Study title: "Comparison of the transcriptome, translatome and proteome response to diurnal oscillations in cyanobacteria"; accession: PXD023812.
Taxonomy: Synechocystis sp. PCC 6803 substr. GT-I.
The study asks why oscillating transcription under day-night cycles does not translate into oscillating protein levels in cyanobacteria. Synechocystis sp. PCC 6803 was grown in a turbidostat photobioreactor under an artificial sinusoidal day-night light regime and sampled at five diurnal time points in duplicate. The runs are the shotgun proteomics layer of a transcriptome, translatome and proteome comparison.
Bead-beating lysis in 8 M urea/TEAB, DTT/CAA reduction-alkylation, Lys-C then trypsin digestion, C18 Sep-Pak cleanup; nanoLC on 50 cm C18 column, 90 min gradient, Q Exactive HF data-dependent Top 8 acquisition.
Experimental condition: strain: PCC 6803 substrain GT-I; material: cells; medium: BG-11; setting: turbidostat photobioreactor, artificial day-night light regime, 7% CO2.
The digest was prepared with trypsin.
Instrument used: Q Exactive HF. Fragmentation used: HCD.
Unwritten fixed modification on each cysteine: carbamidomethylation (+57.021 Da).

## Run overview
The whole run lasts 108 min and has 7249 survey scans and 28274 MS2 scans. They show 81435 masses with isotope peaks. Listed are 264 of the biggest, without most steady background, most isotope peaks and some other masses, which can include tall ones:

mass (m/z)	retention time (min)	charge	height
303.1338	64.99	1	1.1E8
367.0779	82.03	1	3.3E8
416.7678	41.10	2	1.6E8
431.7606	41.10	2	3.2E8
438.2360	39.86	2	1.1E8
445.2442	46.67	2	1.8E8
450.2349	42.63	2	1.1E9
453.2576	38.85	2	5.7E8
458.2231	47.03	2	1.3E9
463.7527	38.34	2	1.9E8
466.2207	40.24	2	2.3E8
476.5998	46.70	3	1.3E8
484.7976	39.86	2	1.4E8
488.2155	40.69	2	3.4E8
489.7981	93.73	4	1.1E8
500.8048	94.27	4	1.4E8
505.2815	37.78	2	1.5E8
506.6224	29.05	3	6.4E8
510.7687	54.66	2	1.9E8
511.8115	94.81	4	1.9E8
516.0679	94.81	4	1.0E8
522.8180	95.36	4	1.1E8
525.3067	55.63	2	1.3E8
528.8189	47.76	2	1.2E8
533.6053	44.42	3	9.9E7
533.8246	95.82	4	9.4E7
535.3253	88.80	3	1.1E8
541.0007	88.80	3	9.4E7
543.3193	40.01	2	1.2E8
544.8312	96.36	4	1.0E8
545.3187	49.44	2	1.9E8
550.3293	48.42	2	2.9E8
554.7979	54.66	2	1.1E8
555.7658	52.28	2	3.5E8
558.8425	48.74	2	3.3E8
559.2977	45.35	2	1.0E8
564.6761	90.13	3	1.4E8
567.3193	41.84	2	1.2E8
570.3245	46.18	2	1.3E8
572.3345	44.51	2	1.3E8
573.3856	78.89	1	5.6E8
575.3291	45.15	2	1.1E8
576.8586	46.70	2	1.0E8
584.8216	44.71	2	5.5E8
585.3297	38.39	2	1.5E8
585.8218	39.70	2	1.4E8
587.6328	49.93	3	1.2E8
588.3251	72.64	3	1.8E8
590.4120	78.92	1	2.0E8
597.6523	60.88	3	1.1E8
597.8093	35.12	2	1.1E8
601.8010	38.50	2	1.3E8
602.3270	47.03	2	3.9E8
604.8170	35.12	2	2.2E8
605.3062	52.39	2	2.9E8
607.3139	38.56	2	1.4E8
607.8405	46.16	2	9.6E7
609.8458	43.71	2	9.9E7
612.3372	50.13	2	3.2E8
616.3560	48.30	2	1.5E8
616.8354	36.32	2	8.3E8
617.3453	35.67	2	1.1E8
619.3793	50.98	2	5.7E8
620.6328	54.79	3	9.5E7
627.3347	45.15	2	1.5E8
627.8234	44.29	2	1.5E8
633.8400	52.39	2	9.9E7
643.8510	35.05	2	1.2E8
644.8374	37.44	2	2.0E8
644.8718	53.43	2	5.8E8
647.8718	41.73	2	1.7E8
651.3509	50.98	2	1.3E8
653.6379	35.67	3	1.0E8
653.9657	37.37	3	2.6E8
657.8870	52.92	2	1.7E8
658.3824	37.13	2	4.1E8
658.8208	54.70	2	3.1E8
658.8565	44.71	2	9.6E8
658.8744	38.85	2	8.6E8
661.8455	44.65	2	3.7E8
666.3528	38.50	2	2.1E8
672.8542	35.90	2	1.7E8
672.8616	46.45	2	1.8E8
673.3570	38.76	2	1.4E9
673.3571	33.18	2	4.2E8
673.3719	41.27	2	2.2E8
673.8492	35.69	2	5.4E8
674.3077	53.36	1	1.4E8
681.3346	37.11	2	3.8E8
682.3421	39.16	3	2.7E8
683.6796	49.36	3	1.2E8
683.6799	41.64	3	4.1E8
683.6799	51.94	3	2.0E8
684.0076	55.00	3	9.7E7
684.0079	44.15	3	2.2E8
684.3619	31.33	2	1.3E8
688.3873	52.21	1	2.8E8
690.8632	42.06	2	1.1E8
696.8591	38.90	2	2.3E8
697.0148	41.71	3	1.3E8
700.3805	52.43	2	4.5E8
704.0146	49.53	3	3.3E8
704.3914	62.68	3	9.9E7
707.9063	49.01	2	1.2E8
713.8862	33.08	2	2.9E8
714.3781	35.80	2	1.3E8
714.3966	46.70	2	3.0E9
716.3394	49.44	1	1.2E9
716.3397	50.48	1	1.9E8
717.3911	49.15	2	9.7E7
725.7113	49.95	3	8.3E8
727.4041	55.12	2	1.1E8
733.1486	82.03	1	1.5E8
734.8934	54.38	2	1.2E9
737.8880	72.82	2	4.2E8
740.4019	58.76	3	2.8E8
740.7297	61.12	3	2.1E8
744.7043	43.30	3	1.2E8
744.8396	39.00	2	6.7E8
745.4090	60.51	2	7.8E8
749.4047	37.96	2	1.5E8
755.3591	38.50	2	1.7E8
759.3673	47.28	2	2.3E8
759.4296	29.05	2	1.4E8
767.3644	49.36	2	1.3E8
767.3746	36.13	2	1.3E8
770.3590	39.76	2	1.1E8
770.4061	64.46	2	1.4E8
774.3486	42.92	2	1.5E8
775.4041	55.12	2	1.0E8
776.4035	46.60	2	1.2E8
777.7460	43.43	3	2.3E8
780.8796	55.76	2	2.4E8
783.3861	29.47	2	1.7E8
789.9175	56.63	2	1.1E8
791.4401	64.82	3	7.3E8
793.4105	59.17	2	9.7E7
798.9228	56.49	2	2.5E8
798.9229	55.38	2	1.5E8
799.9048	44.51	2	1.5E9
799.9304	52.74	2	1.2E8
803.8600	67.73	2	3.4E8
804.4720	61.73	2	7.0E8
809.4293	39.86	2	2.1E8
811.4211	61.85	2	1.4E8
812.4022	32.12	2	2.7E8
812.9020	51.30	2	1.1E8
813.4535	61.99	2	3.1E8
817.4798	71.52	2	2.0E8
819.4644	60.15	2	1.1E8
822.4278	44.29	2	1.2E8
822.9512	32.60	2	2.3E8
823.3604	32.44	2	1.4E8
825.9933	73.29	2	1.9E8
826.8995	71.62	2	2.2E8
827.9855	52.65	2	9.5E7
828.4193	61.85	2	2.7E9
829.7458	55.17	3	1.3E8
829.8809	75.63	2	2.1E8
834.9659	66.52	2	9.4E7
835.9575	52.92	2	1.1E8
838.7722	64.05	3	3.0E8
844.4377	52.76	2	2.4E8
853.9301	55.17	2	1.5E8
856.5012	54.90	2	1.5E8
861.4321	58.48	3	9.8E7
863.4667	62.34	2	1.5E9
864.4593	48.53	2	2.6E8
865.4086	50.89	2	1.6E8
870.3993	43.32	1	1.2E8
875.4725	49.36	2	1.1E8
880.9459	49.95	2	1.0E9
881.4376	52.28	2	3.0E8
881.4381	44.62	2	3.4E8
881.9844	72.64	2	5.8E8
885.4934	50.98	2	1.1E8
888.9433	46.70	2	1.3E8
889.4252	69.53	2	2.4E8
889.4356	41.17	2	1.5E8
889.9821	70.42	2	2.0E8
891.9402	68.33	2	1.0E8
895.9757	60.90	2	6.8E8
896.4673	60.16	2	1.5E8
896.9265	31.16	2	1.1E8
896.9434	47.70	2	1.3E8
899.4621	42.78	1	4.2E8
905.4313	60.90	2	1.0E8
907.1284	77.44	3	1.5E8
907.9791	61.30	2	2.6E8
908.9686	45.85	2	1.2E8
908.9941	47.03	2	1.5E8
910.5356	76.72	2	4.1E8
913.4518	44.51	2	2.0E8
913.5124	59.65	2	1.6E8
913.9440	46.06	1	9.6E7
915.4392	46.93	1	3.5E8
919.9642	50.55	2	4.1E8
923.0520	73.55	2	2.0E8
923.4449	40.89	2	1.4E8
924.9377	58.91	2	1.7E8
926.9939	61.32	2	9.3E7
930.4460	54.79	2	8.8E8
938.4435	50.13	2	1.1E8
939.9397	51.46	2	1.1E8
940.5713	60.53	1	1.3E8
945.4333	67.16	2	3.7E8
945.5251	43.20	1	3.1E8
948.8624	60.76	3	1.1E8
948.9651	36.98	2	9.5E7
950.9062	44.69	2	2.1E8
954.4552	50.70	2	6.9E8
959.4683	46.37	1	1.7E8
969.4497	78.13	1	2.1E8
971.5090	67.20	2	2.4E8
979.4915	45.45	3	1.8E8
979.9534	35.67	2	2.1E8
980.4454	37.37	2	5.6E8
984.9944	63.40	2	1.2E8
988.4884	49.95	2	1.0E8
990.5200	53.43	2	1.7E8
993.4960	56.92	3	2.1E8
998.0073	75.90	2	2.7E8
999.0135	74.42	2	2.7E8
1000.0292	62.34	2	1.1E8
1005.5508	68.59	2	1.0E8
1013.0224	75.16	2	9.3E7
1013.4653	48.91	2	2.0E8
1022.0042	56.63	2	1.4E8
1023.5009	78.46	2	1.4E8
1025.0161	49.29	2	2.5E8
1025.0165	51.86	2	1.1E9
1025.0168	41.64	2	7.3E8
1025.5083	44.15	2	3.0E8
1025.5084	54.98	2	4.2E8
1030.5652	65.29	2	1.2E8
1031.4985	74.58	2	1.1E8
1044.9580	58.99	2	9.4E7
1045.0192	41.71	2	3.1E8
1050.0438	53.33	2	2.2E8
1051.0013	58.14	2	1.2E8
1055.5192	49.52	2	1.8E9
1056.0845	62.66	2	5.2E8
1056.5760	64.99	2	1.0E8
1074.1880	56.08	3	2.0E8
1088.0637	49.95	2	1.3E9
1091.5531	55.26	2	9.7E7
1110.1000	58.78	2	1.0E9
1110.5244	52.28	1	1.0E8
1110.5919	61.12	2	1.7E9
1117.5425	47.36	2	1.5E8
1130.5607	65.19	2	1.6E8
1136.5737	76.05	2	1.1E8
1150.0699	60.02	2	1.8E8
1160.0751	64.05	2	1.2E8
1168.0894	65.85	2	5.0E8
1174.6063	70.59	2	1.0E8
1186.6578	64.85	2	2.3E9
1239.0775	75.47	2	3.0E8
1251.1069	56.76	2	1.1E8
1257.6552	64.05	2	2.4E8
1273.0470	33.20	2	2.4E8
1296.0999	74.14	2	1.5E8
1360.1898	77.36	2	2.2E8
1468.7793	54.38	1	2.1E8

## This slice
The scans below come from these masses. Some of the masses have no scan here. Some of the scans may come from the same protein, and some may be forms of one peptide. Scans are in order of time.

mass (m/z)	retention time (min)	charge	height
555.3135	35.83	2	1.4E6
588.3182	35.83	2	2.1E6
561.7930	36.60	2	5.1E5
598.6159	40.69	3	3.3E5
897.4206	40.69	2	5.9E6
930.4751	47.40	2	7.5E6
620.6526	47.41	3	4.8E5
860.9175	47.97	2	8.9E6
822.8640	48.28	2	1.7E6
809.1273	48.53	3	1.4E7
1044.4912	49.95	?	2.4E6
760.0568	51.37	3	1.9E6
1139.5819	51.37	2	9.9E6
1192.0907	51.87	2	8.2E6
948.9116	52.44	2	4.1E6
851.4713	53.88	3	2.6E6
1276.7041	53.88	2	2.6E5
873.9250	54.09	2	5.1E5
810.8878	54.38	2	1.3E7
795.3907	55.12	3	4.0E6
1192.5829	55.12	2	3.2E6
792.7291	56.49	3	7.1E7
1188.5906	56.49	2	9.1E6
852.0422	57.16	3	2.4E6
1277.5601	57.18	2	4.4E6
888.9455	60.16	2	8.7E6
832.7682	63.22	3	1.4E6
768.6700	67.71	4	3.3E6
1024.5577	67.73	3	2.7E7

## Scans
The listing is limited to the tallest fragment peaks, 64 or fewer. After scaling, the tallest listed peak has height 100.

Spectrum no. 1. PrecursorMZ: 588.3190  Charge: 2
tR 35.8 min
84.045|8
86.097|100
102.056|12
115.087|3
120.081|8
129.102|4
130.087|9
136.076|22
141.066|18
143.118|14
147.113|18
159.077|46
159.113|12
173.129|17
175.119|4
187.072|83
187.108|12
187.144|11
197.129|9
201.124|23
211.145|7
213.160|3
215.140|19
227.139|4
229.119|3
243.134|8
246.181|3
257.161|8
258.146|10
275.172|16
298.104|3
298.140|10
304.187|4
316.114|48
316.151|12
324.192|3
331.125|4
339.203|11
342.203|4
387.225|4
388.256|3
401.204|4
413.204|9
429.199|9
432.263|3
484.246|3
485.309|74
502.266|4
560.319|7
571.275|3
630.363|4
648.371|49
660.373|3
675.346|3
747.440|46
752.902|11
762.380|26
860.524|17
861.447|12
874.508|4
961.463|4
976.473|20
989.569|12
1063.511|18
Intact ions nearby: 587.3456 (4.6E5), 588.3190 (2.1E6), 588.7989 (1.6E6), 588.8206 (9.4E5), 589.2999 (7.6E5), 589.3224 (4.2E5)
Best hit: GEEIVYPIQK
Confidence in the match: 0.99
Source protein: DNA-directed RNA polymerase subunit beta (rpoB, P77965)
Annotated peaks: 84.045 (Imm-E-H2O); 86.097 (Imm-L/I); 102.056 (Imm-E); 129.102 (y1-H2O); 130.087 (y1-NH3); 136.076 (Imm-Y); 147.113 (y1); 159.077 (a2); 187.072 (b2); 211.145 (int. PI); 213.160 (int. IV); 215.140 (int. EI-CO); 243.134 (int. EI); 257.161 (y2-H2O); 258.146 (y2-NH3); 275.172 (y2); 298.104 (b3-H2O); 316.114 (b3); 324.192 (int. EIV-H2O); 339.203 (int. PIQ); 342.203 (int. EIV); 388.256 (y3); 401.204 (a4); 429.199 (b4); 485.309 (y4); 502.266 (int. YPIQ); 648.371 (y5); 747.440 (y6); 860.524 (y7); 989.569 (y8)

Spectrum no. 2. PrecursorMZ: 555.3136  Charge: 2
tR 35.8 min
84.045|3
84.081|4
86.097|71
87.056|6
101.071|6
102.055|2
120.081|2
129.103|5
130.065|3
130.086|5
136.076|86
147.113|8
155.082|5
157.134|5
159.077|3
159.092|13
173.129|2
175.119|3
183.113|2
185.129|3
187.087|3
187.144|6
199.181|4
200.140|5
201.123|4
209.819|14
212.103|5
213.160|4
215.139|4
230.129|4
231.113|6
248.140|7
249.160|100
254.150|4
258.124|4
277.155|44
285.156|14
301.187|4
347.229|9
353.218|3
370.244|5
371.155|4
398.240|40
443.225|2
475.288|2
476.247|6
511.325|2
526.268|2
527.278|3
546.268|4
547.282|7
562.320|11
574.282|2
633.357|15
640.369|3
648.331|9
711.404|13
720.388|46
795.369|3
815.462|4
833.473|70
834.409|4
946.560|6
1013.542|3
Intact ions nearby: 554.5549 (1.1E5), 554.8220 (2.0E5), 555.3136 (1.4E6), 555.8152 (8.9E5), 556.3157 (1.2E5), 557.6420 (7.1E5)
Best hit: YLLSASQSLK
Confidence in the match: 0.99
Source protein: histidine kinase (sll5059, Q6ZES1)
Annotated peaks: 84.045 (Imm-Q-NH3); 84.081 (Imm-K-NH3); 86.097 (Imm-L/I); 101.071 (Imm-Q); 129.103 (y1-H2O); 130.086 (y1-NH3); 136.076 (Imm-Y); 147.113 (y1); 159.077 (int. SA); 173.129 (int. LS-CO); 183.113 (int. LS-H2O); 201.123 (int. LS); 249.160 (a2); 277.155 (b2); 347.229 (y3); 475.288 (y4); 562.320 (y5); 633.357 (y6); 720.388 (y7); 815.462 (y8-H2O); 833.473 (y8); 946.560 (y9)
Probably mixed in: LGNIAEIPPGK, charge 2, m/z 554.82; its peaks: 285.156 (b3); 301.187 (y3); 398.240 (b4); 511.325 (y5); 640.369 (y6); 711.404 (b7)

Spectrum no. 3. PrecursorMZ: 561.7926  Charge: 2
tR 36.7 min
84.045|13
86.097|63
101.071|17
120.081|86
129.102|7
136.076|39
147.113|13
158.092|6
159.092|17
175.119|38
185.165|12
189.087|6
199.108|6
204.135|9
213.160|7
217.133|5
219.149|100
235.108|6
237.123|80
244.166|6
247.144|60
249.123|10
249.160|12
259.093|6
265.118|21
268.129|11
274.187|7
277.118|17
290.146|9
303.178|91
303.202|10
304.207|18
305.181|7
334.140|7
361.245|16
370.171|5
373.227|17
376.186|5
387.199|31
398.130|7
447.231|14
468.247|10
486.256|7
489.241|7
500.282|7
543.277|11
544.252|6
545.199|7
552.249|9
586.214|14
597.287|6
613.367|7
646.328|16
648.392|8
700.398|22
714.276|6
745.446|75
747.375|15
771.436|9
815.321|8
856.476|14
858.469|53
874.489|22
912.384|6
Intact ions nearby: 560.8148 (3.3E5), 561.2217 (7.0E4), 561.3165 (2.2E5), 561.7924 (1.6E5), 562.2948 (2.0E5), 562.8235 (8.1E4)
Best hit: TYSASLIPN(deam)R
Confidence in the match: 0.99
Source protein: DNA-directed RNA polymerase subunit beta (rpoB, P77965)
Annotated peaks: 86.097 (Imm-L/I); 136.076 (Imm-Y); 158.092 (y1-NH3); 175.119 (y1); 237.123 (a2); 265.118 (b2); 290.146 (y2); 334.140 (b3-H2O); 370.171 (y3-NH3); 387.199 (y3); 500.282 (y4); 613.367 (y5); 700.398 (y6); 771.436 (y7); 858.469 (y8)

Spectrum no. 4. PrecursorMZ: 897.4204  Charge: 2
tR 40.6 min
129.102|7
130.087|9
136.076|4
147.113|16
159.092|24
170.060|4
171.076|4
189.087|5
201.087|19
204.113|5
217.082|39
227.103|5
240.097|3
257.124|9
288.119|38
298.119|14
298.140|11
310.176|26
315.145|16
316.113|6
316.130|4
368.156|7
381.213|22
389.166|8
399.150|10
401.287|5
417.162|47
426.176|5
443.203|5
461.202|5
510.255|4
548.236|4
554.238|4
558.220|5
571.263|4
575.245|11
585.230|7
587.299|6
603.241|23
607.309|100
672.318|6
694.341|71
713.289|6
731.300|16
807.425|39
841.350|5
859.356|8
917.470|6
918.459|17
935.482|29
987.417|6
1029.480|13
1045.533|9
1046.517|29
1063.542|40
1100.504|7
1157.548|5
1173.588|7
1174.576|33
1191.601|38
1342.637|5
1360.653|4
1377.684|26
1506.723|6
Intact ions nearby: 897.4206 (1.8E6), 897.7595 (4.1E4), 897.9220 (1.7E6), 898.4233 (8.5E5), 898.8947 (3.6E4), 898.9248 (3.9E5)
Best hit: TDAEWQQQLSPEAYK
Confidence in the match: 0.99
Source protein: peptide-methionine (R)-S-oxide reductase (sll1680, P72779)
Annotated peaks: 129.102 (y1-H2O); 130.087 (y1-NH3); 136.076 (Imm-Y); 147.113 (y1); 159.092 (Imm-W); 189.087 (a2); 201.087 (int. AE); 217.082 (b2); 227.103 (int. PE); 257.124 (int. QQ); 288.119 (b3); 298.119 (int. EW-H2O); 298.140 (int. PEA); 310.176 (y2); 315.145 (int. WQ); 316.113 (int. DAE); 316.130 (int. EW); 381.213 (y3); 389.166 (a4); 399.150 (b4-H2O); 417.162 (b4); 443.203 (int. WQQ); 461.202 (int. PEAY); 510.255 (y4); 571.263 (int. WQQQ); 575.245 (a5); 585.230 (b5-H2O); 587.299 (y10-H2O 2+); 603.241 (b5); 607.309 (y5); 694.341 (y6); 713.289 (b6-H2O); 731.300 (b6); 807.425 (y7); 841.350 (b7-H2O); 859.356 (b7); 917.470 (y8-H2O); 918.459 (y8-NH3); 935.482 (y8); 987.417 (b8); 1045.533 (y9-H2O); 1046.517 (y9-NH3); 1063.542 (y9); 1100.504 (b9); 1173.588 (y10-H2O); 1174.576 (y10-NH3); 1191.601 (y10); 1360.653 (y11-NH3); 1377.684 (y11); 1506.723 (y12)

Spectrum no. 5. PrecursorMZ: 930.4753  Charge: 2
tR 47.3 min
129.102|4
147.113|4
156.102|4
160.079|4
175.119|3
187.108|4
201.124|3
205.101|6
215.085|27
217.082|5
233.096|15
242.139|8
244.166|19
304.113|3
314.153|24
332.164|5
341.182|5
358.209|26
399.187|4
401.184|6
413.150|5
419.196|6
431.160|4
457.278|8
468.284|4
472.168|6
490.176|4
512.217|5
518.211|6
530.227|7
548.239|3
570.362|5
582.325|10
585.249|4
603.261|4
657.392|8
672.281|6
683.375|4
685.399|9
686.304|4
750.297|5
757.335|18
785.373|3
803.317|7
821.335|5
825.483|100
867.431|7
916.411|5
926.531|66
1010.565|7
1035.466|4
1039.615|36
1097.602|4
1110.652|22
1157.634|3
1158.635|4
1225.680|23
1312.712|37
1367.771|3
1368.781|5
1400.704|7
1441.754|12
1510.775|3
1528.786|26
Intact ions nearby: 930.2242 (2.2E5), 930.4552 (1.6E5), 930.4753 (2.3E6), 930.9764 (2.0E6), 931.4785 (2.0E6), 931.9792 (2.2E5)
Best hit: MTVSESDALTPASLVNPK
Confidence in the match: 0.99
Source protein: DNA-directed RNA polymerase subunit beta (rpoB, P77965)
Annotated peaks: 129.102 (y1-H2O); 147.113 (y1); 187.108 (int. VS); 201.124 (int. TV); 205.101 (a2); 215.085 (b2-H2O); 217.082 (int. SE); 233.096 (b2); 244.166 (y2); 304.113 (int. SES); 314.153 (b3-H2O); 332.164 (b3); 341.182 (y3-NH3); 358.209 (y3); 401.184 (b4-H2O); 419.196 (b4); 457.278 (y4); 468.284 (int. PASLV); 530.227 (b5-H2O); 548.239 (b5); 570.362 (y5); 582.325 (int. PASLVN); 657.392 (y6); 750.297 (b7); 803.317 (b8-H2O); 821.335 (b8); 825.483 (y8); 916.411 (b9-H2O); 926.531 (y9); 1035.466 (b10); 1039.615 (y10); 1110.652 (y11); 1225.680 (y12); 1312.712 (y13); 1441.754 (y14); 1510.775 (y15-H2O); 1528.786 (y15)

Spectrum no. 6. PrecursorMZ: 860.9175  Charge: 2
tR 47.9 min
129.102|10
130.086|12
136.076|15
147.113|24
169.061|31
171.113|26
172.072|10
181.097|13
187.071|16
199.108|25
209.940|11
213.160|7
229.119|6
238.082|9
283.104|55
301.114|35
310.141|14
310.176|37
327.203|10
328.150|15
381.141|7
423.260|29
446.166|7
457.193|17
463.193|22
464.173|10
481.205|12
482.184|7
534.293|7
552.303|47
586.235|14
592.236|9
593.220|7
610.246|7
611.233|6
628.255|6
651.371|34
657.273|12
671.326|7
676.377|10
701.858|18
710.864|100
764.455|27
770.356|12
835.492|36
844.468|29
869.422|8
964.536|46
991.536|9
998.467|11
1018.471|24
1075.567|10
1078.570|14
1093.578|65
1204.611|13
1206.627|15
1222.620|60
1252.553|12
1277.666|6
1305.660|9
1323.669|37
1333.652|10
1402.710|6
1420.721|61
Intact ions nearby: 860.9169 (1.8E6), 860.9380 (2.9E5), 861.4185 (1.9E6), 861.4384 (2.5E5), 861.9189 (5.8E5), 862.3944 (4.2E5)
Best hit: EGNPTEEEALVELYK
Confidence in the match: 0.99
Source protein: DNA-directed RNA polymerase subunit beta (rpoB, P77965)
Annotated peaks: 129.102 (y1-H2O); 130.086 (y1-NH3); 136.076 (Imm-Y); 147.113 (y1); 169.061 (b2-H2O); 171.113 (int. PT-CO); 172.072 (int. GN); 181.097 (int. PT-H2O); 187.071 (b2); 199.108 (int. PT); 213.160 (int. LV); 229.119 (int. VE); 283.104 (b3-H2O); 301.114 (b3); 310.141 (int. PTE-H2O); 310.176 (y2); 328.150 (int. PTE); 381.141 (b4-NH3); 423.260 (y3); 457.193 (int. PTEE); 481.205 (b5-H2O); 482.184 (b5-NH3); 534.293 (y4-H2O); 552.303 (y4); 586.235 (int. PTEEE); 610.246 (b6-H2O); 611.233 (b6-NH3); 628.255 (b6); 651.371 (y5); 657.273 (int. PTEEEA); 701.858 (y12-H2O 2+); 710.864 (y12 2+); 764.455 (y6); 835.492 (y7); 964.536 (y8); 1075.567 (y9-H2O); 1093.578 (y9); 1204.611 (y10-H2O); 1222.620 (y10); 1305.660 (y11-H2O); 1323.669 (y11); 1402.710 (y12-H2O); 1420.721 (y12)

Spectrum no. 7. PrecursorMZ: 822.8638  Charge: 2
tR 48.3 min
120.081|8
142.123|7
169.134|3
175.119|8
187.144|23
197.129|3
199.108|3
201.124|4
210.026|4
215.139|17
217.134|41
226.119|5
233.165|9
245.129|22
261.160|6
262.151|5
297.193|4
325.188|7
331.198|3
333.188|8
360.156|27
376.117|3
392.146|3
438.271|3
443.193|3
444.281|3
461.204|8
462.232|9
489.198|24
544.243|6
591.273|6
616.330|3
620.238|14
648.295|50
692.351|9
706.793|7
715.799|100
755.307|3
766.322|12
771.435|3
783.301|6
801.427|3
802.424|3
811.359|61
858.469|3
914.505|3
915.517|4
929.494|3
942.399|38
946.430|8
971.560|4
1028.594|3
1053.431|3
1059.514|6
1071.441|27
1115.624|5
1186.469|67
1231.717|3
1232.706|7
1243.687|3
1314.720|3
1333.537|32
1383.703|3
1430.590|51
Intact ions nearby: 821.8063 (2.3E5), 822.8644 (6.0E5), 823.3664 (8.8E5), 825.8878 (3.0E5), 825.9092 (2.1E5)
Best hit: ITPFDEMYGEEASR
Confidence in the match: 0.99
Source protein: DNA-directed RNA polymerase subunit beta (rpoB, P77965)
Annotated peaks: 120.081 (Imm-F); 175.119 (y1); 187.144 (a2); 197.129 (b2-H2O); 199.108 (int. TP); 215.139 (b2); 217.134 (int. PF-CO); 245.129 (int. PF); 262.151 (y2); 333.188 (y3); 360.156 (int. PFD); 376.117 (int. DEM); 392.146 (int. FDE); 461.204 (int. TPFD); 462.232 (y4); 489.198 (int. PFDE); 591.273 (y5); 620.238 (int. PFDEM); 648.295 (y6); 706.793 (y12-H2O 2+); 715.799 (y12 2+); 766.322 (y13 2+); 783.301 (int. PFDEMY); 811.359 (y7); 942.399 (y8); 1053.431 (y9-H2O); 1071.441 (y9); 1186.469 (y10); 1333.537 (y11); 1430.590 (y12)

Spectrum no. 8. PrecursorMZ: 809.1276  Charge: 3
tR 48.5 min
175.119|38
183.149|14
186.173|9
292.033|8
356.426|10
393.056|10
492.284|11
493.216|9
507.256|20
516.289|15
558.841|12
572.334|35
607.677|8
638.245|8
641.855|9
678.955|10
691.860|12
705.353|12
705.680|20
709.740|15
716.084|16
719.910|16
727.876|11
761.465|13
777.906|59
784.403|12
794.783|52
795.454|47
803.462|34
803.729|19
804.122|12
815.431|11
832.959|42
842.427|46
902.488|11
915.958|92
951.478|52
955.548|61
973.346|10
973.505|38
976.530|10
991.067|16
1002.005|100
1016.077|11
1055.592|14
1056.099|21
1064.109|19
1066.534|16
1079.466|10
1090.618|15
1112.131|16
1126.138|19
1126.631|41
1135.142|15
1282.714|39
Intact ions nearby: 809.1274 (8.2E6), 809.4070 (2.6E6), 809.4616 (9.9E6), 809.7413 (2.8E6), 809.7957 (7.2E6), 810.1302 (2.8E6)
Best hit: (pyro)-QAVPLLRPERPLVGTGLEAQAAR
Confidence in the match: 0.90
Source protein: DNA-directed RNA polymerase subunit beta (rpoB, P77965)
Annotated peaks: 175.119 (y1); 492.284 (b5); 516.289 (y5); 572.334 (b10 2+); 641.855 (y13 2+); 719.910 (y14 2+); 761.465 (b7); 803.462 (p-NH3 3+); 815.431 (y8); 832.959 (y16 2+); 902.488 (y17-NH3 2+); 955.548 (b18 2+); 973.505 (y10); 991.067 (b19 2+); 1064.109 (y20-NH3 2+); 1090.618 (b21 2+); 1126.138 (b22 2+); 1126.631 (b10-NH3); 1282.714 (y13)

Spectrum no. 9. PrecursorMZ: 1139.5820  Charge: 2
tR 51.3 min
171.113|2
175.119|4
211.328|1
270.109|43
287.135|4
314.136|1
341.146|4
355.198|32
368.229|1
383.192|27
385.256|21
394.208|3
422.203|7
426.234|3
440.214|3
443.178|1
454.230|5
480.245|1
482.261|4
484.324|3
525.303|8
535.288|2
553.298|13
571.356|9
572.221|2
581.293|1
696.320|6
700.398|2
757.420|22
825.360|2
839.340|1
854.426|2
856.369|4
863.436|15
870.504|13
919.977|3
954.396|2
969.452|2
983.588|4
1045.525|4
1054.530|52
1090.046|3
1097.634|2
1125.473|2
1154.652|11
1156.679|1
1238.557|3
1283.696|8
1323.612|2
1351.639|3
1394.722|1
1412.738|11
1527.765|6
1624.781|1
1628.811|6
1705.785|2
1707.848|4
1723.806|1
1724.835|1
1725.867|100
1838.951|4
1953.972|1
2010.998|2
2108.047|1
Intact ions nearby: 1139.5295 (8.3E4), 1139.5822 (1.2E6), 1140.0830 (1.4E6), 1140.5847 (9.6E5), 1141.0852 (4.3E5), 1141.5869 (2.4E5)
Best hit: VAPGDIPTDEEGNIIGESVPIR
Confidence in the match: 0.99
Source protein: DNA-directed RNA polymerase subunit beta (rpoB, P77965)
Annotated peaks: 171.113 (b2); 175.119 (y1); 270.109 (int. PGD); 314.136 (int. PTD); 341.146 (int. APGD); 368.229 (y3-NH3); 383.192 (int. PGDI); 385.256 (y3); 422.203 (b5-H2O); 440.214 (b5); 443.178 (int. PTDE); 480.245 (int. PGDIP); 484.324 (y4); 525.303 (a6); 535.288 (b6-H2O); 553.298 (b6); 571.356 (y5); 572.221 (int. PTDEE); 581.293 (int. PGDIPT); 700.398 (y6); 757.420 (y7); 854.426 (y16-H2O 2+); 863.436 (y16 2+); 870.504 (y8); 919.977 (y17 2+); 983.588 (y9); 1045.525 (y20-H2O 2+); 1054.530 (y20 2+); 1090.046 (y21 2+); 1097.634 (y10); 1154.652 (y11); 1283.696 (y12); 1394.722 (y13-H2O); 1412.738 (y13); 1527.765 (y14); 1628.811 (y15); 1707.848 (y16-H2O); 1725.867 (y16); 1838.951 (y17); 1953.972 (y18); 2010.998 (y19); 2108.047 (y20)

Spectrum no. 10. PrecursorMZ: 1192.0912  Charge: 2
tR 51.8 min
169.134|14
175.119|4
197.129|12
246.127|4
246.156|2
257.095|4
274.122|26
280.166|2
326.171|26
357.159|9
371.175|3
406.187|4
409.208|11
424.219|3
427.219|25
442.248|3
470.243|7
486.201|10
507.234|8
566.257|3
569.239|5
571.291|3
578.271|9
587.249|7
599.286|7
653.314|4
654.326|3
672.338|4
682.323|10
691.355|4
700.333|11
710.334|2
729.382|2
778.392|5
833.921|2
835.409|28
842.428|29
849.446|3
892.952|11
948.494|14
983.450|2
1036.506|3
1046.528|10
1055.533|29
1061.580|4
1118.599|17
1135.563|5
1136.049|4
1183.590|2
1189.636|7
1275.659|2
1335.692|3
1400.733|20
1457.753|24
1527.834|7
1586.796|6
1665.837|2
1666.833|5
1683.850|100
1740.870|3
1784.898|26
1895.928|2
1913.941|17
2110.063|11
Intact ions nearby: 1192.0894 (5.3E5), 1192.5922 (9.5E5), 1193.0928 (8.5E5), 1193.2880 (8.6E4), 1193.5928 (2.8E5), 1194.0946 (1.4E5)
Best hit: ICPVETPEGPNAGLIGSLATCAR
Confidence in the match: 0.99
Source protein: DNA-directed RNA polymerase subunit beta (rpoB, P77965)
Annotated peaks: 169.134 (int. PV-CO); 175.119 (y1); 197.129 (int. PV); 246.127 (a2); 246.156 (y2); 274.122 (b2); 326.171 (int. PVE); 357.159 (int. CPV); 371.175 (b3); 406.187 (y3); 427.219 (int. PVET); 442.248 (a4); 470.243 (b4); 486.201 (int. CPVE); 507.234 (y4); 566.257 (int. PEGPNA); 571.291 (a5); 578.271 (y5); 599.286 (b5); 653.314 (int. PVETPE); 672.338 (a6); 682.323 (b6-H2O); 691.355 (y6); 700.333 (b6); 729.382 (y15 2+); 778.392 (y7); 833.921 (y17-NH3 2+); 835.409 (y8); 842.428 (y17 2+); 892.952 (y18 2+); 948.494 (y9); 983.450 (b9); 1046.528 (y21-H2O 2+); 1055.533 (y21 2+); 1061.580 (y10); 1118.599 (y11); 1189.636 (y12); 1400.733 (y14); 1457.753 (y15); 1586.796 (y16); 1665.837 (y17-H2O); 1666.833 (y17-NH3); 1683.850 (y17); 1784.898 (y18); 1895.928 (y19-H2O); 1913.941 (y19); 2110.063 (y21)

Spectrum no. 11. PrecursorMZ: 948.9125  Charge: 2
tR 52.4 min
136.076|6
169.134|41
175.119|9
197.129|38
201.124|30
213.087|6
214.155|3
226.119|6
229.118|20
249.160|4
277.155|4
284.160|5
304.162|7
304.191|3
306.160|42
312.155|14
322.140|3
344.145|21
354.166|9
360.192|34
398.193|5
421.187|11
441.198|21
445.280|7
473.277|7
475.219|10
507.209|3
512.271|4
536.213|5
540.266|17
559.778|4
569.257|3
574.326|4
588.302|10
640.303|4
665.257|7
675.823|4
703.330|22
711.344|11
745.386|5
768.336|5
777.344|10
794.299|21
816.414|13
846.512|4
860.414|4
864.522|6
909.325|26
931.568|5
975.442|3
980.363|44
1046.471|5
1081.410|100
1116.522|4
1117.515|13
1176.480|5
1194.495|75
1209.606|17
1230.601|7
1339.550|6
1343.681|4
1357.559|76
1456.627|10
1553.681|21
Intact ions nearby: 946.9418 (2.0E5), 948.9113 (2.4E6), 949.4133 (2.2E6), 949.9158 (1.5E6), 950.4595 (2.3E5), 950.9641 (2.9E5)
Best hit: DLDPVYLTADEEDDMR
Confidence in the match: 0.99
Source protein: DNA-directed RNA polymerase subunit beta (rpoB, P77965)
Annotated peaks: 136.076 (Imm-Y); 169.134 (int. PV-CO); 175.119 (y1); 197.129 (int. PV); 201.124 (a2); 213.087 (int. DP); 229.118 (b2); 249.160 (int. YL-CO); 277.155 (int. YL); 306.160 (y2); 312.155 (int. DPV); 344.145 (b3); 360.192 (int. PVY); 421.187 (y3); 441.198 (b4); 473.277 (int. PVYL); 475.219 (int. DPVY); 512.271 (a5); 536.213 (y4); 540.266 (b5); 574.326 (int. PVYLT); 665.257 (y5); 703.330 (b6); 768.336 (y13-H2O 2+); 777.344 (y13 2+); 794.299 (y6); 816.414 (b7); 909.325 (y7); 980.363 (y8); 1081.410 (y9); 1176.480 (y10-H2O); 1194.495 (y10); 1339.550 (y11-H2O); 1357.559 (y11); 1456.627 (y12); 1553.681 (y13)

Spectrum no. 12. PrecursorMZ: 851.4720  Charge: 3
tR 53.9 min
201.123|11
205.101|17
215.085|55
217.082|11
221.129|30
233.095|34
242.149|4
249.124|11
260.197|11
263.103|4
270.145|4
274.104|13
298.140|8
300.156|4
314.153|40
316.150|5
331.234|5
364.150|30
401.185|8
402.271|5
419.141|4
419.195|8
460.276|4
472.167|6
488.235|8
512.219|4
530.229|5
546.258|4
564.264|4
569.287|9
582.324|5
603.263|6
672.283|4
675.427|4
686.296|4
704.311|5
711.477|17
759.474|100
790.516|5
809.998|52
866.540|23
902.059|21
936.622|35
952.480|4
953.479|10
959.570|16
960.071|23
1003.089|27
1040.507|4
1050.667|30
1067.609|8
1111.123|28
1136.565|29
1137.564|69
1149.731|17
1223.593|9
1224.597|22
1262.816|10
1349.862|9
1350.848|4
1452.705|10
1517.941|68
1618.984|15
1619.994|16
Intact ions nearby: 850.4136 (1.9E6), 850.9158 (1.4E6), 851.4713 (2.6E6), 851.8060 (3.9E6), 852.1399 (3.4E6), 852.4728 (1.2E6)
Compared with scan 5, the neutral mass is about 692.46 Da heavier. The peaks in common include that scan's b2 and b4. Moved by the same mass: that scan's y2 to 936.622 (y9 here), y3 to 1050.667 (y10 here), y4 to 1149.731 (y11 here), y5 to 1262.816 (y12 here), y6 to 1349.862 (y13 here).
Best hit: MTVSESDALTPASLVNPKPLVAAIK
Confidence in the match: 0.99
Source protein: DNA-directed RNA polymerase subunit beta (rpoB, P77965)
Annotated peaks: 201.123 (int. TV); 205.101 (a2); 215.085 (b2-H2O); 217.082 (int. SE); 233.095 (b2); 242.149 (int. VAA); 260.197 (y2); 270.145 (int. TPA); 274.104 (int. SDA); 298.140 (int. VSE-H2O); 300.156 (int. DAL); 314.153 (b3-H2O); 316.150 (int. VSE); 331.234 (y3); 401.185 (b4-H2O); 402.271 (y4); 419.141 (int. SESD); 419.195 (b4); 530.229 (b5-H2O); 582.324 (int. PASLVN); 675.427 (y13 2+); 711.477 (y7); 759.474 (y15 2+); 809.998 (y16 2+); 866.540 (y17 2+); 902.059 (y18 2+); 936.622 (y9); 959.570 (y19 2+); 960.071 (y19 2+ M+1); 1003.089 (y20 2+); 1050.667 (y10); 1067.609 (y21 2+); 1111.123 (y22 2+); 1149.731 (y11); 1262.816 (y12); 1349.862 (y13); 1517.941 (y15); 1618.984 (y16); 1619.994 (y16 M+1)

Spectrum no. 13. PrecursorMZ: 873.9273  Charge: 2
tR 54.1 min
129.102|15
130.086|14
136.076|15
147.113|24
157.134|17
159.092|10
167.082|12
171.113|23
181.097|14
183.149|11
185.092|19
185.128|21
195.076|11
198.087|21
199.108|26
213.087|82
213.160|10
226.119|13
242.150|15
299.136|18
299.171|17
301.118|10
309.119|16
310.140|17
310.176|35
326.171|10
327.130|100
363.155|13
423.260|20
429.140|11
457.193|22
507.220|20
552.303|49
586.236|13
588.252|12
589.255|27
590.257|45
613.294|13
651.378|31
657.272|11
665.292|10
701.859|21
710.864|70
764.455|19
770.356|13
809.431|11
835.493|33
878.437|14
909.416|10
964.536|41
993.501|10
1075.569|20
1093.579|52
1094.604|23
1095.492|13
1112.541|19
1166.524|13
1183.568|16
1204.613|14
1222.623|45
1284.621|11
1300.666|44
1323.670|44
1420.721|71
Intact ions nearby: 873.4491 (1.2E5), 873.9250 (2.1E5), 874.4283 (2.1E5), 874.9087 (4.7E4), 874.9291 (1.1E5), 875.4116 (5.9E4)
Against scan 6, the neutral mass is about 26.02 Da heavier. Recurring here: scan 6's y6, y7, y8, y9, y10, y11, y12 and y12 2+. Moved by the same mass: that scan's b2 to 213.087, b3 to 327.130.
Best hit: (+26)-EGNPTEEEALVELYK
Confidence in the match: 0.80
Source protein: DNA-directed RNA polymerase subunit beta (rpoB, P77965), if the peptide is right
Annotated peaks: 129.102 (y1-H2O); 130.086 (y1-NH3); 136.076 (Imm-Y); 147.113 (y1); 157.134 (int. AL-CO); 171.113 (int. PT-CO); 181.097 (int. PT-H2O); 185.092 (a2); 185.128 (int. AL); 195.076 (b2-H2O); 199.108 (int. PT); 213.087 (b2); 213.160 (int. LV); 299.136 (a3); 309.119 (b3-H2O); 310.176 (y2); 327.130 (b3); 423.260 (y3); 457.193 (int. PTEE); 507.220 (b5-H2O); 552.303 (y4); 586.236 (int. PTEEE); 651.378 (y5); 657.272 (int. PTEEEA); 701.859 (y12-H2O 2+); 710.864 (y12 2+); 764.455 (y6); 835.493 (y7); 964.536 (y8); 1075.569 (y9-H2O); 1093.579 (y9); 1204.613 (y10-H2O); 1222.623 (y10); 1323.670 (y11); 1420.721 (y12)

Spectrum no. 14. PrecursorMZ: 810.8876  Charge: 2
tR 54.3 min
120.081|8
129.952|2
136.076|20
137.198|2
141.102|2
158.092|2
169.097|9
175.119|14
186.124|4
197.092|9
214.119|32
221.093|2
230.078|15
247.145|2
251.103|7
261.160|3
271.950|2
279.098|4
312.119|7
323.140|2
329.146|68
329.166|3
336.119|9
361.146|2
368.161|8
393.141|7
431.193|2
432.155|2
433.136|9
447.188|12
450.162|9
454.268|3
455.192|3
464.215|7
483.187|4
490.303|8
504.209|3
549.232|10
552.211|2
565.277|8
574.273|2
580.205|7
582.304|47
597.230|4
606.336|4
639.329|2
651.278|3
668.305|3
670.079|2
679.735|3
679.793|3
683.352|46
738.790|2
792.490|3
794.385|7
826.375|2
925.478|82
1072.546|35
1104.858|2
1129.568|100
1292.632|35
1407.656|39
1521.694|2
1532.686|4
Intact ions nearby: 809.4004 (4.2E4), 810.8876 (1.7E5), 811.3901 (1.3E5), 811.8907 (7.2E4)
Best hit: VNDYGFIETPYFR
Confidence in the match: 0.99
Source protein: DNA-directed RNA polymerase subunit beta (rpoB, P77965)
Annotated peaks: 120.081 (Imm-F); 136.076 (Imm-Y); 158.092 (y1-NH3); 175.119 (y1); 186.124 (a2); 197.092 (b2-NH3); 214.119 (b2); 221.093 (int. YG); 230.078 (int. ND); 251.103 (int. DY-CO); 261.160 (int. FI); 279.098 (int. DY); 312.119 (b3-NH3); 329.146 (b3); 336.119 (int. DYG); 368.161 (int. YGF); 393.141 (int. NDY); 450.162 (int. NDYG); 483.187 (int. DYGF); 549.232 (b5); 582.304 (y4); 683.352 (y5); 794.385 (y6-H2O); 925.478 (y7); 1072.546 (y8); 1129.568 (y9); 1292.632 (y10); 1407.656 (y11); 1521.694 (y12)

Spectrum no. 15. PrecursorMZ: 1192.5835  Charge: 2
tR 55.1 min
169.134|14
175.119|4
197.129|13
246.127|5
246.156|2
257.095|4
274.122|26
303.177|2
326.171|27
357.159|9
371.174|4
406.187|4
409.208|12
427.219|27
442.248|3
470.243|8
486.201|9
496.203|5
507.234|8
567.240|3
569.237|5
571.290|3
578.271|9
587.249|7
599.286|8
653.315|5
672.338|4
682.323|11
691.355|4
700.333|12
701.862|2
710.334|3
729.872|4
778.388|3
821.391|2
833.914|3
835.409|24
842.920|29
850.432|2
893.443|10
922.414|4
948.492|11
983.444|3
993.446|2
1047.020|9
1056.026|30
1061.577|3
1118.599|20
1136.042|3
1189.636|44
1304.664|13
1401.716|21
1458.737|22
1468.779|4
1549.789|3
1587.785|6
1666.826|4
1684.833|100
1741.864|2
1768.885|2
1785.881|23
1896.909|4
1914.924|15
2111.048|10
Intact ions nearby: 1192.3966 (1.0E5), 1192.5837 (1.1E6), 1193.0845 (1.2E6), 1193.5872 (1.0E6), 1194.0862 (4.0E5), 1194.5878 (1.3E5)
Compared with scan 10, this peptide measures about 0.98 Da heavier. The peaks in common include scan 10's y5, y6, y7, y8, y9, y10, y11 and y12. Moved by the same mass, divided by the ion's charge: scan 10's y14 to 1401.716, y15 to 1458.737, y15 2+ to 729.872, y16 to 1587.785, y17 to 1684.833.
Best hit: ICPVETPEGPN(deam)AGLIGSLATCAR
Confidence in the match: 0.99
Source protein: DNA-directed RNA polymerase subunit beta (rpoB, P77965)
Annotated peaks: 169.134 (int. PV-CO); 175.119 (y1); 197.129 (int. PV); 246.127 (a2); 246.156 (y2); 274.122 (b2); 326.171 (int. PVE); 357.159 (int. CPV); 371.174 (b3); 406.187 (y3); 427.219 (int. PVET); 442.248 (a4); 470.243 (b4); 486.201 (int. CPVE); 496.203 (int. PEGPN(deam)); 507.234 (y4); 567.240 (int. PEGPN(deam)A); 571.290 (a5); 578.271 (y5); 599.286 (b5); 653.315 (int. PVETPE); 672.338 (a6); 682.323 (b6-H2O); 691.355 (y6); 700.333 (b6); 729.872 (y15 2+); 778.388 (y7); 833.914 (y17-H2O 2+); 835.409 (y8); 842.920 (y17 2+); 893.443 (y18 2+); 948.492 (y9); 983.444 (b9); 1047.020 (y21-H2O 2+); 1056.026 (y21 2+); 1061.577 (y10); 1118.599 (y11); 1136.042 (y22 2+); 1189.636 (y12); 1304.664 (y13); 1401.716 (y14); 1458.737 (y15); 1587.785 (y16); 1666.826 (y17-H2O); 1684.833 (y17); 1785.881 (y18); 1896.909 (y19-H2O); 1914.924 (y19); 2111.048 (y21)

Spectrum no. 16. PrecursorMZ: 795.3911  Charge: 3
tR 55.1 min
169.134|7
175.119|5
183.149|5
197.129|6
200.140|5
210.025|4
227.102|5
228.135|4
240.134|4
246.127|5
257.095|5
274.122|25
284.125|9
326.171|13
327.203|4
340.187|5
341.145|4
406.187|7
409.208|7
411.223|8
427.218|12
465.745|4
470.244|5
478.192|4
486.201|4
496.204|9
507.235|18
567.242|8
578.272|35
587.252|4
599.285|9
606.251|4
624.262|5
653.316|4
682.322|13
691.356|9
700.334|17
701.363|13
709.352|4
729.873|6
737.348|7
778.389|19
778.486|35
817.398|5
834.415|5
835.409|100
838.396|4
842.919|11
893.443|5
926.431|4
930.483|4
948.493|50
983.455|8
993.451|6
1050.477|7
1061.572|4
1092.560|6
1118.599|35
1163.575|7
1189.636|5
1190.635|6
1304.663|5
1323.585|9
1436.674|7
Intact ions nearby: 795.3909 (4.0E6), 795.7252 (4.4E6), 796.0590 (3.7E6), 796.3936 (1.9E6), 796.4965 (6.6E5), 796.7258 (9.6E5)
The same neutral mass as scan 15, at another charge and at about the same time. The peaks in common include scan 15's y9, y10, y11, y12, y13, y15 2+, y17 2+ and y18 2+.
Best hit: ICPVETPEGPN(deam)AGLIGSLATCAR
Confidence in the match: 0.98
Source protein: DNA-directed RNA polymerase subunit beta (rpoB, P77965)
Annotated peaks: 169.134 (int. PV-CO); 175.119 (y1); 197.129 (int. PV); 227.102 (int. PE); 246.127 (a2); 274.122 (b2); 284.125 (int. PEG); 326.171 (int. PVE); 341.145 (int. GPN(deam)A); 406.187 (y3); 427.218 (int. PVET); 465.745 (y9-H2O 2+); 470.244 (b4); 486.201 (int. CPVE); 496.204 (int. PEGPN(deam)); 507.235 (y4); 567.242 (int. PEGPN(deam)A); 578.272 (y5); 599.285 (b5); 653.316 (int. PVETPE); 682.322 (b6-H2O); 691.356 (y6); 700.334 (b6); 701.363 (y14 2+); 729.873 (y15 2+); 778.389 (y7); 817.398 (y8-H2O); 835.409 (y8); 842.919 (y17 2+); 893.443 (y18 2+); 926.431 (b8); 930.483 (y9-H2O); 948.493 (y9); 983.455 (b9); 1061.572 (y10); 1118.599 (y11); 1189.636 (y12); 1190.635 (y12 M+1); 1304.663 (y13); 1323.585 (b13); 1436.674 (b14)

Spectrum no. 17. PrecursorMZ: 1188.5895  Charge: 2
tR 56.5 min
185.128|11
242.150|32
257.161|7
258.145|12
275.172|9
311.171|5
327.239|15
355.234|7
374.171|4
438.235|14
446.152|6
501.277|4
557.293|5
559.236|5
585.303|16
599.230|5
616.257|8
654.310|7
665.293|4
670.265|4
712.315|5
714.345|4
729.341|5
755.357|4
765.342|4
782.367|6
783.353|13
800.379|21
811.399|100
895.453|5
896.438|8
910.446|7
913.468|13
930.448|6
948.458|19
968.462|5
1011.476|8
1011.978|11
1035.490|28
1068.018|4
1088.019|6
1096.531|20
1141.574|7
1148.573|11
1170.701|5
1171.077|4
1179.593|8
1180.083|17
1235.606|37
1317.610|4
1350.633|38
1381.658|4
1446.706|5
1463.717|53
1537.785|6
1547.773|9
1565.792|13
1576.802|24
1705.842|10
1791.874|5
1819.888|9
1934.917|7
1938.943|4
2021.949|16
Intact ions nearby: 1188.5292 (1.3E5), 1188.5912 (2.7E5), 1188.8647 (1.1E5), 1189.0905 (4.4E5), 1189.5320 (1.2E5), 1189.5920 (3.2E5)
Best hit: AIGLSDNEILDSLSHPEFYQK
Confidence in the match: 0.99
Source protein: DNA-directed RNA polymerase subunit beta (rpoB, P77965)
Annotated peaks: 185.128 (b2); 242.150 (b3); 257.161 (y2-H2O); 258.145 (y2-NH3); 275.172 (y2); 327.239 (a4); 355.234 (b4); 374.171 (int. PEF); 438.235 (y3); 446.152 (int. SDNE); 557.293 (b6); 585.303 (y4); 654.310 (b7-NH3); 665.293 (int. PEFYQ); 714.345 (y5); 782.367 (b8-H2O); 783.353 (b8-NH3); 800.379 (b8); 811.399 (y6); 895.453 (b9-H2O); 896.438 (b17 2+); 910.446 (y15 2+); 913.468 (b9); 930.448 (y7-H2O); 948.458 (y7); 1011.476 (y17 2+); 1011.978 (y17 2+ M+1); 1035.490 (y8); 1068.018 (y18 2+); 1088.019 (y19-NH3 2+); 1096.531 (y19 2+); 1141.574 (b11); 1148.573 (y9); 1179.593 (p-H2O 2+); 1180.083 (p-NH3 2+); 1235.606 (y10); 1350.633 (y11); 1463.717 (y12); 1537.785 (a15); 1547.773 (b15-H2O); 1565.792 (b15); 1576.802 (y13); 1705.842 (y14); 1791.874 (b17); 1819.888 (y15); 1934.917 (y16); 1938.943 (b18); 2021.949 (y17)

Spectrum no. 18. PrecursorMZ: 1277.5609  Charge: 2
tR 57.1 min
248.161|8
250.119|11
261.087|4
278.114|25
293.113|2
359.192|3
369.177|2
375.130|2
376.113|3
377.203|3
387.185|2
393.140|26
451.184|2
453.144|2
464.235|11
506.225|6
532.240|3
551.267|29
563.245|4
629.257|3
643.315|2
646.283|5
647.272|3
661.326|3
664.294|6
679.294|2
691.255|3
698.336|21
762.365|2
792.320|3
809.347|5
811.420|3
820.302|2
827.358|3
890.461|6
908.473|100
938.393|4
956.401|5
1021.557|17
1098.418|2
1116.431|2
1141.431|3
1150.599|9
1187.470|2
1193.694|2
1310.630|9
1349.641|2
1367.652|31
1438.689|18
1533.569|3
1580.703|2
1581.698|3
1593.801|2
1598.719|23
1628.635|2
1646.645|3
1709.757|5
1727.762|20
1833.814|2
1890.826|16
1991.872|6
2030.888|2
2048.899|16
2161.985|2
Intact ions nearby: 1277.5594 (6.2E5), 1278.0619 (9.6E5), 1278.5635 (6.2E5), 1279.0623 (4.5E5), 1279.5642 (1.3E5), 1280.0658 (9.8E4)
Best hit: NYDLGTYECAGCELPLFSSETK
Confidence in the match: 0.99
Source protein: peptide-methionine (R)-S-oxide reductase (sll1680, P72779)
Annotated peaks: 248.161 (y2); 250.119 (a2); 261.087 (b2-NH3); 278.114 (b2); 293.113 (int. YE); 359.192 (y3-H2O); 375.130 (b3-H2O); 376.113 (b3-NH3); 377.203 (y3); 387.185 (int. DLGT); 393.140 (b3); 451.184 (int. GTYE); 453.144 (int. YEC); 464.235 (y4); 506.225 (b4); 551.267 (y5); 563.245 (b5); 646.283 (b6-H2O); 647.272 (b6-NH3); 664.294 (b6); 698.336 (y6); 809.347 (b7-H2O); 811.420 (y7); 827.358 (b7); 890.461 (y8-H2O); 908.473 (y8); 938.393 (b8-H2O); 956.401 (b8); 1021.557 (y9); 1098.418 (b9-H2O); 1116.431 (b9); 1150.599 (y10); 1187.470 (b10); 1310.630 (y11); 1349.641 (y12-H2O); 1367.652 (y12); 1438.689 (y13); 1533.569 (b13); 1580.703 (y14-H2O); 1581.698 (y14-NH3); 1598.719 (y14); 1628.635 (b14-H2O); 1646.645 (b14); 1709.757 (y15-H2O); 1727.762 (y15); 1890.826 (y16); 1991.872 (y17); 2030.888 (y18-H2O); 2048.899 (y18); 2161.985 (y19)

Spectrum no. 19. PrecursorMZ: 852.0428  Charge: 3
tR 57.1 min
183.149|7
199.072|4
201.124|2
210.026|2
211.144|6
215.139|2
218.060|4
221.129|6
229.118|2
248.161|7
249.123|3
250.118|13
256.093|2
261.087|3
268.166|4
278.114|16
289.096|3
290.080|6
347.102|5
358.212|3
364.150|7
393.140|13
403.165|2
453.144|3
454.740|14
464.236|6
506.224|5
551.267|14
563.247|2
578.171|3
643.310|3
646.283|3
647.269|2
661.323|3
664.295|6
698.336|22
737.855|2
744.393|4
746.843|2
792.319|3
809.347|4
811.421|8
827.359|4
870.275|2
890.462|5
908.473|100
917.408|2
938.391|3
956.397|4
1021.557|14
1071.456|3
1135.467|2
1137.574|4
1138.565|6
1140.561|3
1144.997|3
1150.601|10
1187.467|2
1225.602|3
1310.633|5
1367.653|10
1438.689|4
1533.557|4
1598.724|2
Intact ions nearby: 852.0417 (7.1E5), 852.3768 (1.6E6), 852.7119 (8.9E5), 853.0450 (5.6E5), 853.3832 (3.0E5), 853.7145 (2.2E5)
Same neutral mass as scan 18, at another charge and at about the same time. Recurring here: scan 18's y7, y8, y9, y10, y11, y12, y13 and y14.
Best hit: NYDLGTYECAGCELPLFSSETK
Confidence in the match: 0.99
Source protein: peptide-methionine (R)-S-oxide reductase (sll1680, P72779)
Annotated peaks: 183.149 (int. LP-CO); 201.124 (int. DL-CO); 211.144 (int. LP); 218.060 (int. GC); 229.118 (int. DL); 248.161 (y2); 250.118 (a2); 261.087 (b2-NH3); 278.114 (b2); 289.096 (int. CAG); 290.080 (int. EC); 347.102 (int. GCE); 358.212 (int. PLF); 393.140 (b3); 403.165 (int. CEL); 453.144 (int. YEC); 454.740 (y8 2+); 464.236 (y4); 506.224 (b4); 551.267 (y5); 563.247 (b5); 646.283 (b6-H2O); 647.269 (b6-NH3); 661.323 (int. PLFSSE); 664.295 (b6); 698.336 (y6); 809.347 (b7-H2O); 811.421 (y7); 827.359 (b7); 890.462 (y8-H2O); 908.473 (y8); 938.391 (b8-H2O); 956.397 (b8); 1021.557 (y9); 1150.601 (y10); 1187.467 (b10); 1310.633 (y11); 1367.653 (y12); 1438.689 (y13); 1533.557 (b13); 1598.724 (y14)

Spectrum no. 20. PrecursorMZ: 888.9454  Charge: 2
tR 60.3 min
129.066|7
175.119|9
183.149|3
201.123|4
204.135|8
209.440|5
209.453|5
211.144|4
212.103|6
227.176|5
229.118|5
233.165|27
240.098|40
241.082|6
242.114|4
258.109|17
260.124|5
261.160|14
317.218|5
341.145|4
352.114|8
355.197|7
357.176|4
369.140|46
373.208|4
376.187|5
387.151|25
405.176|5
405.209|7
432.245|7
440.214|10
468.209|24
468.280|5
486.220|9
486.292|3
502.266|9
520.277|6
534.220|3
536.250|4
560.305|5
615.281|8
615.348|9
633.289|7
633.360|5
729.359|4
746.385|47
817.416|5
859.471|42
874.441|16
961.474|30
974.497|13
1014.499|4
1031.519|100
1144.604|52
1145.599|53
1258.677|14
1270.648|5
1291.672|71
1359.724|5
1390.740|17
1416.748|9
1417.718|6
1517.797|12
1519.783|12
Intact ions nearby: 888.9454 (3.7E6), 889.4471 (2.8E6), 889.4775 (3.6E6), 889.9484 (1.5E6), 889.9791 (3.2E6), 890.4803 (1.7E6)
Best hit: EQEVFIGDLPLMTER
Confidence in the match: 0.99
Source protein: DNA-directed RNA polymerase subunit beta (rpoB, P77965)
Annotated peaks: 175.119 (y1); 183.149 (int. LP-CO); 201.123 (int. EV-CO); 211.144 (int. LP); 229.118 (int. EV); 240.098 (b2-H2O); 241.082 (b2-NH3); 258.109 (b2); 357.176 (int. QEV); 369.140 (b3-H2O); 376.187 (int. EVF); 387.151 (b3); 405.209 (y3); 468.209 (b4-H2O); 486.220 (b4); 536.250 (y4); 615.281 (b5-H2O); 633.289 (b5); 859.471 (y7); 974.497 (y8); 1014.499 (y9-NH3); 1144.604 (y10); 1291.672 (y11); 1390.740 (y12); 1519.783 (y13)
Probably mixed in: FITGTLLASGAWQDLGK, charge 2, m/z 889.48; its peaks: 204.135 (y2); 261.160 (b2); 317.218 (y3); 432.245 (y4); 520.277 (b5); 560.305 (y5); 633.360 (b6); 746.385 (y6); 817.416 (y7); 874.441 (y8); 961.474 (y9); 1145.599 (y11); 1258.677 (y12); 1359.724 (y13); 1416.748 (y14); 1517.797 (y15)

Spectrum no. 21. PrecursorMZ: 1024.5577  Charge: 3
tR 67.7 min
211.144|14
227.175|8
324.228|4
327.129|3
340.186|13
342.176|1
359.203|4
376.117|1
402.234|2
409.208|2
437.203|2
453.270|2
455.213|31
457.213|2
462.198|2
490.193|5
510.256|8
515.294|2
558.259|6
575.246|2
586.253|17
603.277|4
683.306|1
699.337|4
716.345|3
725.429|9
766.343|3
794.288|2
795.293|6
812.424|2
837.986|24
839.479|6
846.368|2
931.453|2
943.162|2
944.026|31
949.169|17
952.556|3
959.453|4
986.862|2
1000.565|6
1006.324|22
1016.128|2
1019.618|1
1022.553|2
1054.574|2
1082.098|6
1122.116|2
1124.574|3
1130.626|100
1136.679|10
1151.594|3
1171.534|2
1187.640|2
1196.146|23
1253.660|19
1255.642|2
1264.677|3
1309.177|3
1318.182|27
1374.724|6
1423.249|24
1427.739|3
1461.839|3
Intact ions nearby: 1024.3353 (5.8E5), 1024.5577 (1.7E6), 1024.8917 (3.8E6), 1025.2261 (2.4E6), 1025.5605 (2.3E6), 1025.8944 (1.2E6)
Best hit: ILPIEDMPYLPDGRPIDIALNPLGVPSR
Confidence in the match: 0.99
Source protein: DNA-directed RNA polymerase subunit beta (rpoB, P77965)
Annotated peaks: 211.144 (int. LP); 227.175 (b2); 324.228 (b3); 340.186 (int. PIE); 342.176 (y3-NH3); 359.203 (y3); 376.117 (int. EDM); 453.270 (int. LPIE); 455.213 (int. PIED); 515.294 (y5); 586.253 (int. PIEDM); 683.306 (int. PIEDMP); 725.429 (y7); 812.424 (b7); 837.986 (y16 2+); 839.479 (y8); 944.026 (y18 2+); 949.169 (y26 3+); 952.556 (y9); 986.862 (y27 3+); 1000.565 (y19 2+); 1082.098 (y20 2+); 1122.116 (y21-NH3 2+); 1130.626 (y21 2+); 1136.679 (y11); 1187.640 (y22-NH3 2+); 1196.146 (y22 2+); 1253.660 (y23 2+); 1309.177 (y24-H2O 2+); 1318.182 (y24 2+); 1374.724 (y25 2+); 1423.249 (y26 2+); 1461.839 (y14)

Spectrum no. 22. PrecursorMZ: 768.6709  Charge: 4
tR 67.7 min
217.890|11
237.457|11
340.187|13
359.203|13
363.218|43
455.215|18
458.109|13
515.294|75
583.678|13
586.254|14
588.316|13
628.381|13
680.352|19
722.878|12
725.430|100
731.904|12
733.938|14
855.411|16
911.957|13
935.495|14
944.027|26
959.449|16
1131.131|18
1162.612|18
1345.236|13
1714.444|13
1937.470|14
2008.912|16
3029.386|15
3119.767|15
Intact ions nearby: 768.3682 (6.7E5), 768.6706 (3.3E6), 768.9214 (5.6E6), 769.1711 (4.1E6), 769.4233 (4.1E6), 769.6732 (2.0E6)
The same neutral mass as scan 21, in a different charge state and at about the same time. Recurring here: scan 21's y3, y5, y7 and y18 2+.
Best hit: ILPIEDMPYLPDGRPIDIALNPLGVPSR
Confidence in the match: 0.60
Source protein: DNA-directed RNA polymerase subunit beta (rpoB, P77965), if the peptide is right
Annotated peaks: 340.187 (int. PIE); 359.203 (y3); 363.218 (y7 2+); 455.215 (int. PIED); 515.294 (y5); 586.254 (int. PIEDM); 628.381 (y6); 725.430 (y7); 944.027 (y18 2+)

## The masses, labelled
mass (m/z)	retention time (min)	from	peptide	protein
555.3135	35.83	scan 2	YLLSASQSLK	histidine kinase (Q6ZES1)
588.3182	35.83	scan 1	GEEIVYPIQK	rpoB
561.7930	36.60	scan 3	TYSASLIPN(deam)R	rpoB
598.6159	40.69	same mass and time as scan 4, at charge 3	TDAEWQQQLSPEAYK	peptide-methionine (R)-S-oxide reductase (P72779)
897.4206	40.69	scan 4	TDAEWQQQLSPEAYK	peptide-methionine (R)-S-oxide reductase (P72779)
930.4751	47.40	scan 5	MTVSESDALTPASLVNPK	rpoB
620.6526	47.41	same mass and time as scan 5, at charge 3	MTVSESDALTPASLVNPK	rpoB
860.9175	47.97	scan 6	EGNPTEEEALVELYK	rpoB
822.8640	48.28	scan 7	ITPFDEMYGEEASR	rpoB
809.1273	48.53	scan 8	(pyro)-QAVPLLRPERPLVGTGLEAQAAR	rpoB
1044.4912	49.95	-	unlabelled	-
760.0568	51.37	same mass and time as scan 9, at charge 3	VAPGDIPTDEEGNIIGESVPIR	rpoB
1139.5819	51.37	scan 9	VAPGDIPTDEEGNIIGESVPIR	rpoB
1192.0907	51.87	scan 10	ICPVETPEGPNAGLIGSLATCAR	rpoB
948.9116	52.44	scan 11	DLDPVYLTADEEDDMR	rpoB
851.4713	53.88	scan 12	MTVSESDALTPASLVNPKPLVAAIK	rpoB
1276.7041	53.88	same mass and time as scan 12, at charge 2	MTVSESDALTPASLVNPKPLVAAIK	rpoB
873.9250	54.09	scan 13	(+26)-EGNPTEEEALVELYK (uncertain)	rpoB, if the peptide is right
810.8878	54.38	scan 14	VNDYGFIETPYFR	rpoB
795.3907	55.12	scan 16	ICPVETPEGPN(deam)AGLIGSLATCAR	rpoB
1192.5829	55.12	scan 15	ICPVETPEGPN(deam)AGLIGSLATCAR	rpoB
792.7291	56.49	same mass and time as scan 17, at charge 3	AIGLSDNEILDSLSHPEFYQK	rpoB
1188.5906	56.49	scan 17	AIGLSDNEILDSLSHPEFYQK	rpoB
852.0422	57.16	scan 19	NYDLGTYECAGCELPLFSSETK	peptide-methionine (R)-S-oxide reductase (P72779)
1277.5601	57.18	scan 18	NYDLGTYECAGCELPLFSSETK	peptide-methionine (R)-S-oxide reductase (P72779)
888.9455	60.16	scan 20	EQEVFIGDLPLMTER	rpoB
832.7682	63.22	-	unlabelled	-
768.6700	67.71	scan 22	ILPIEDMPYLPDGRPIDIALNPLGVPSR (uncertain)	rpoB, if the peptide is right
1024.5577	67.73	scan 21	ILPIEDMPYLPDGRPIDIALNPLGVPSR	rpoB

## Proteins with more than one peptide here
- Scans 1, 3, 5, 6, 7, 8, 9, 10, 11, 12, 14, 15, 16, 17, 20 and 21: 14 peptides of DNA-directed RNA polymerase subunit beta (rpoB, P77965). These scans cover residues 93-107, 142-151, 183-203, 208-222, 333-357, 412-447, 456-493, 544-566, 602-611, 835-862 and 886-899 of its 1102 residues. Scans 13 and 22 may belong here too.
- Scans 4, 18 and 19: 2 peptides of peptide-methionine (R)-S-oxide reductase (sll1680, P72779). These scans cover residues 54-68 and 86-107 of its 176 residues.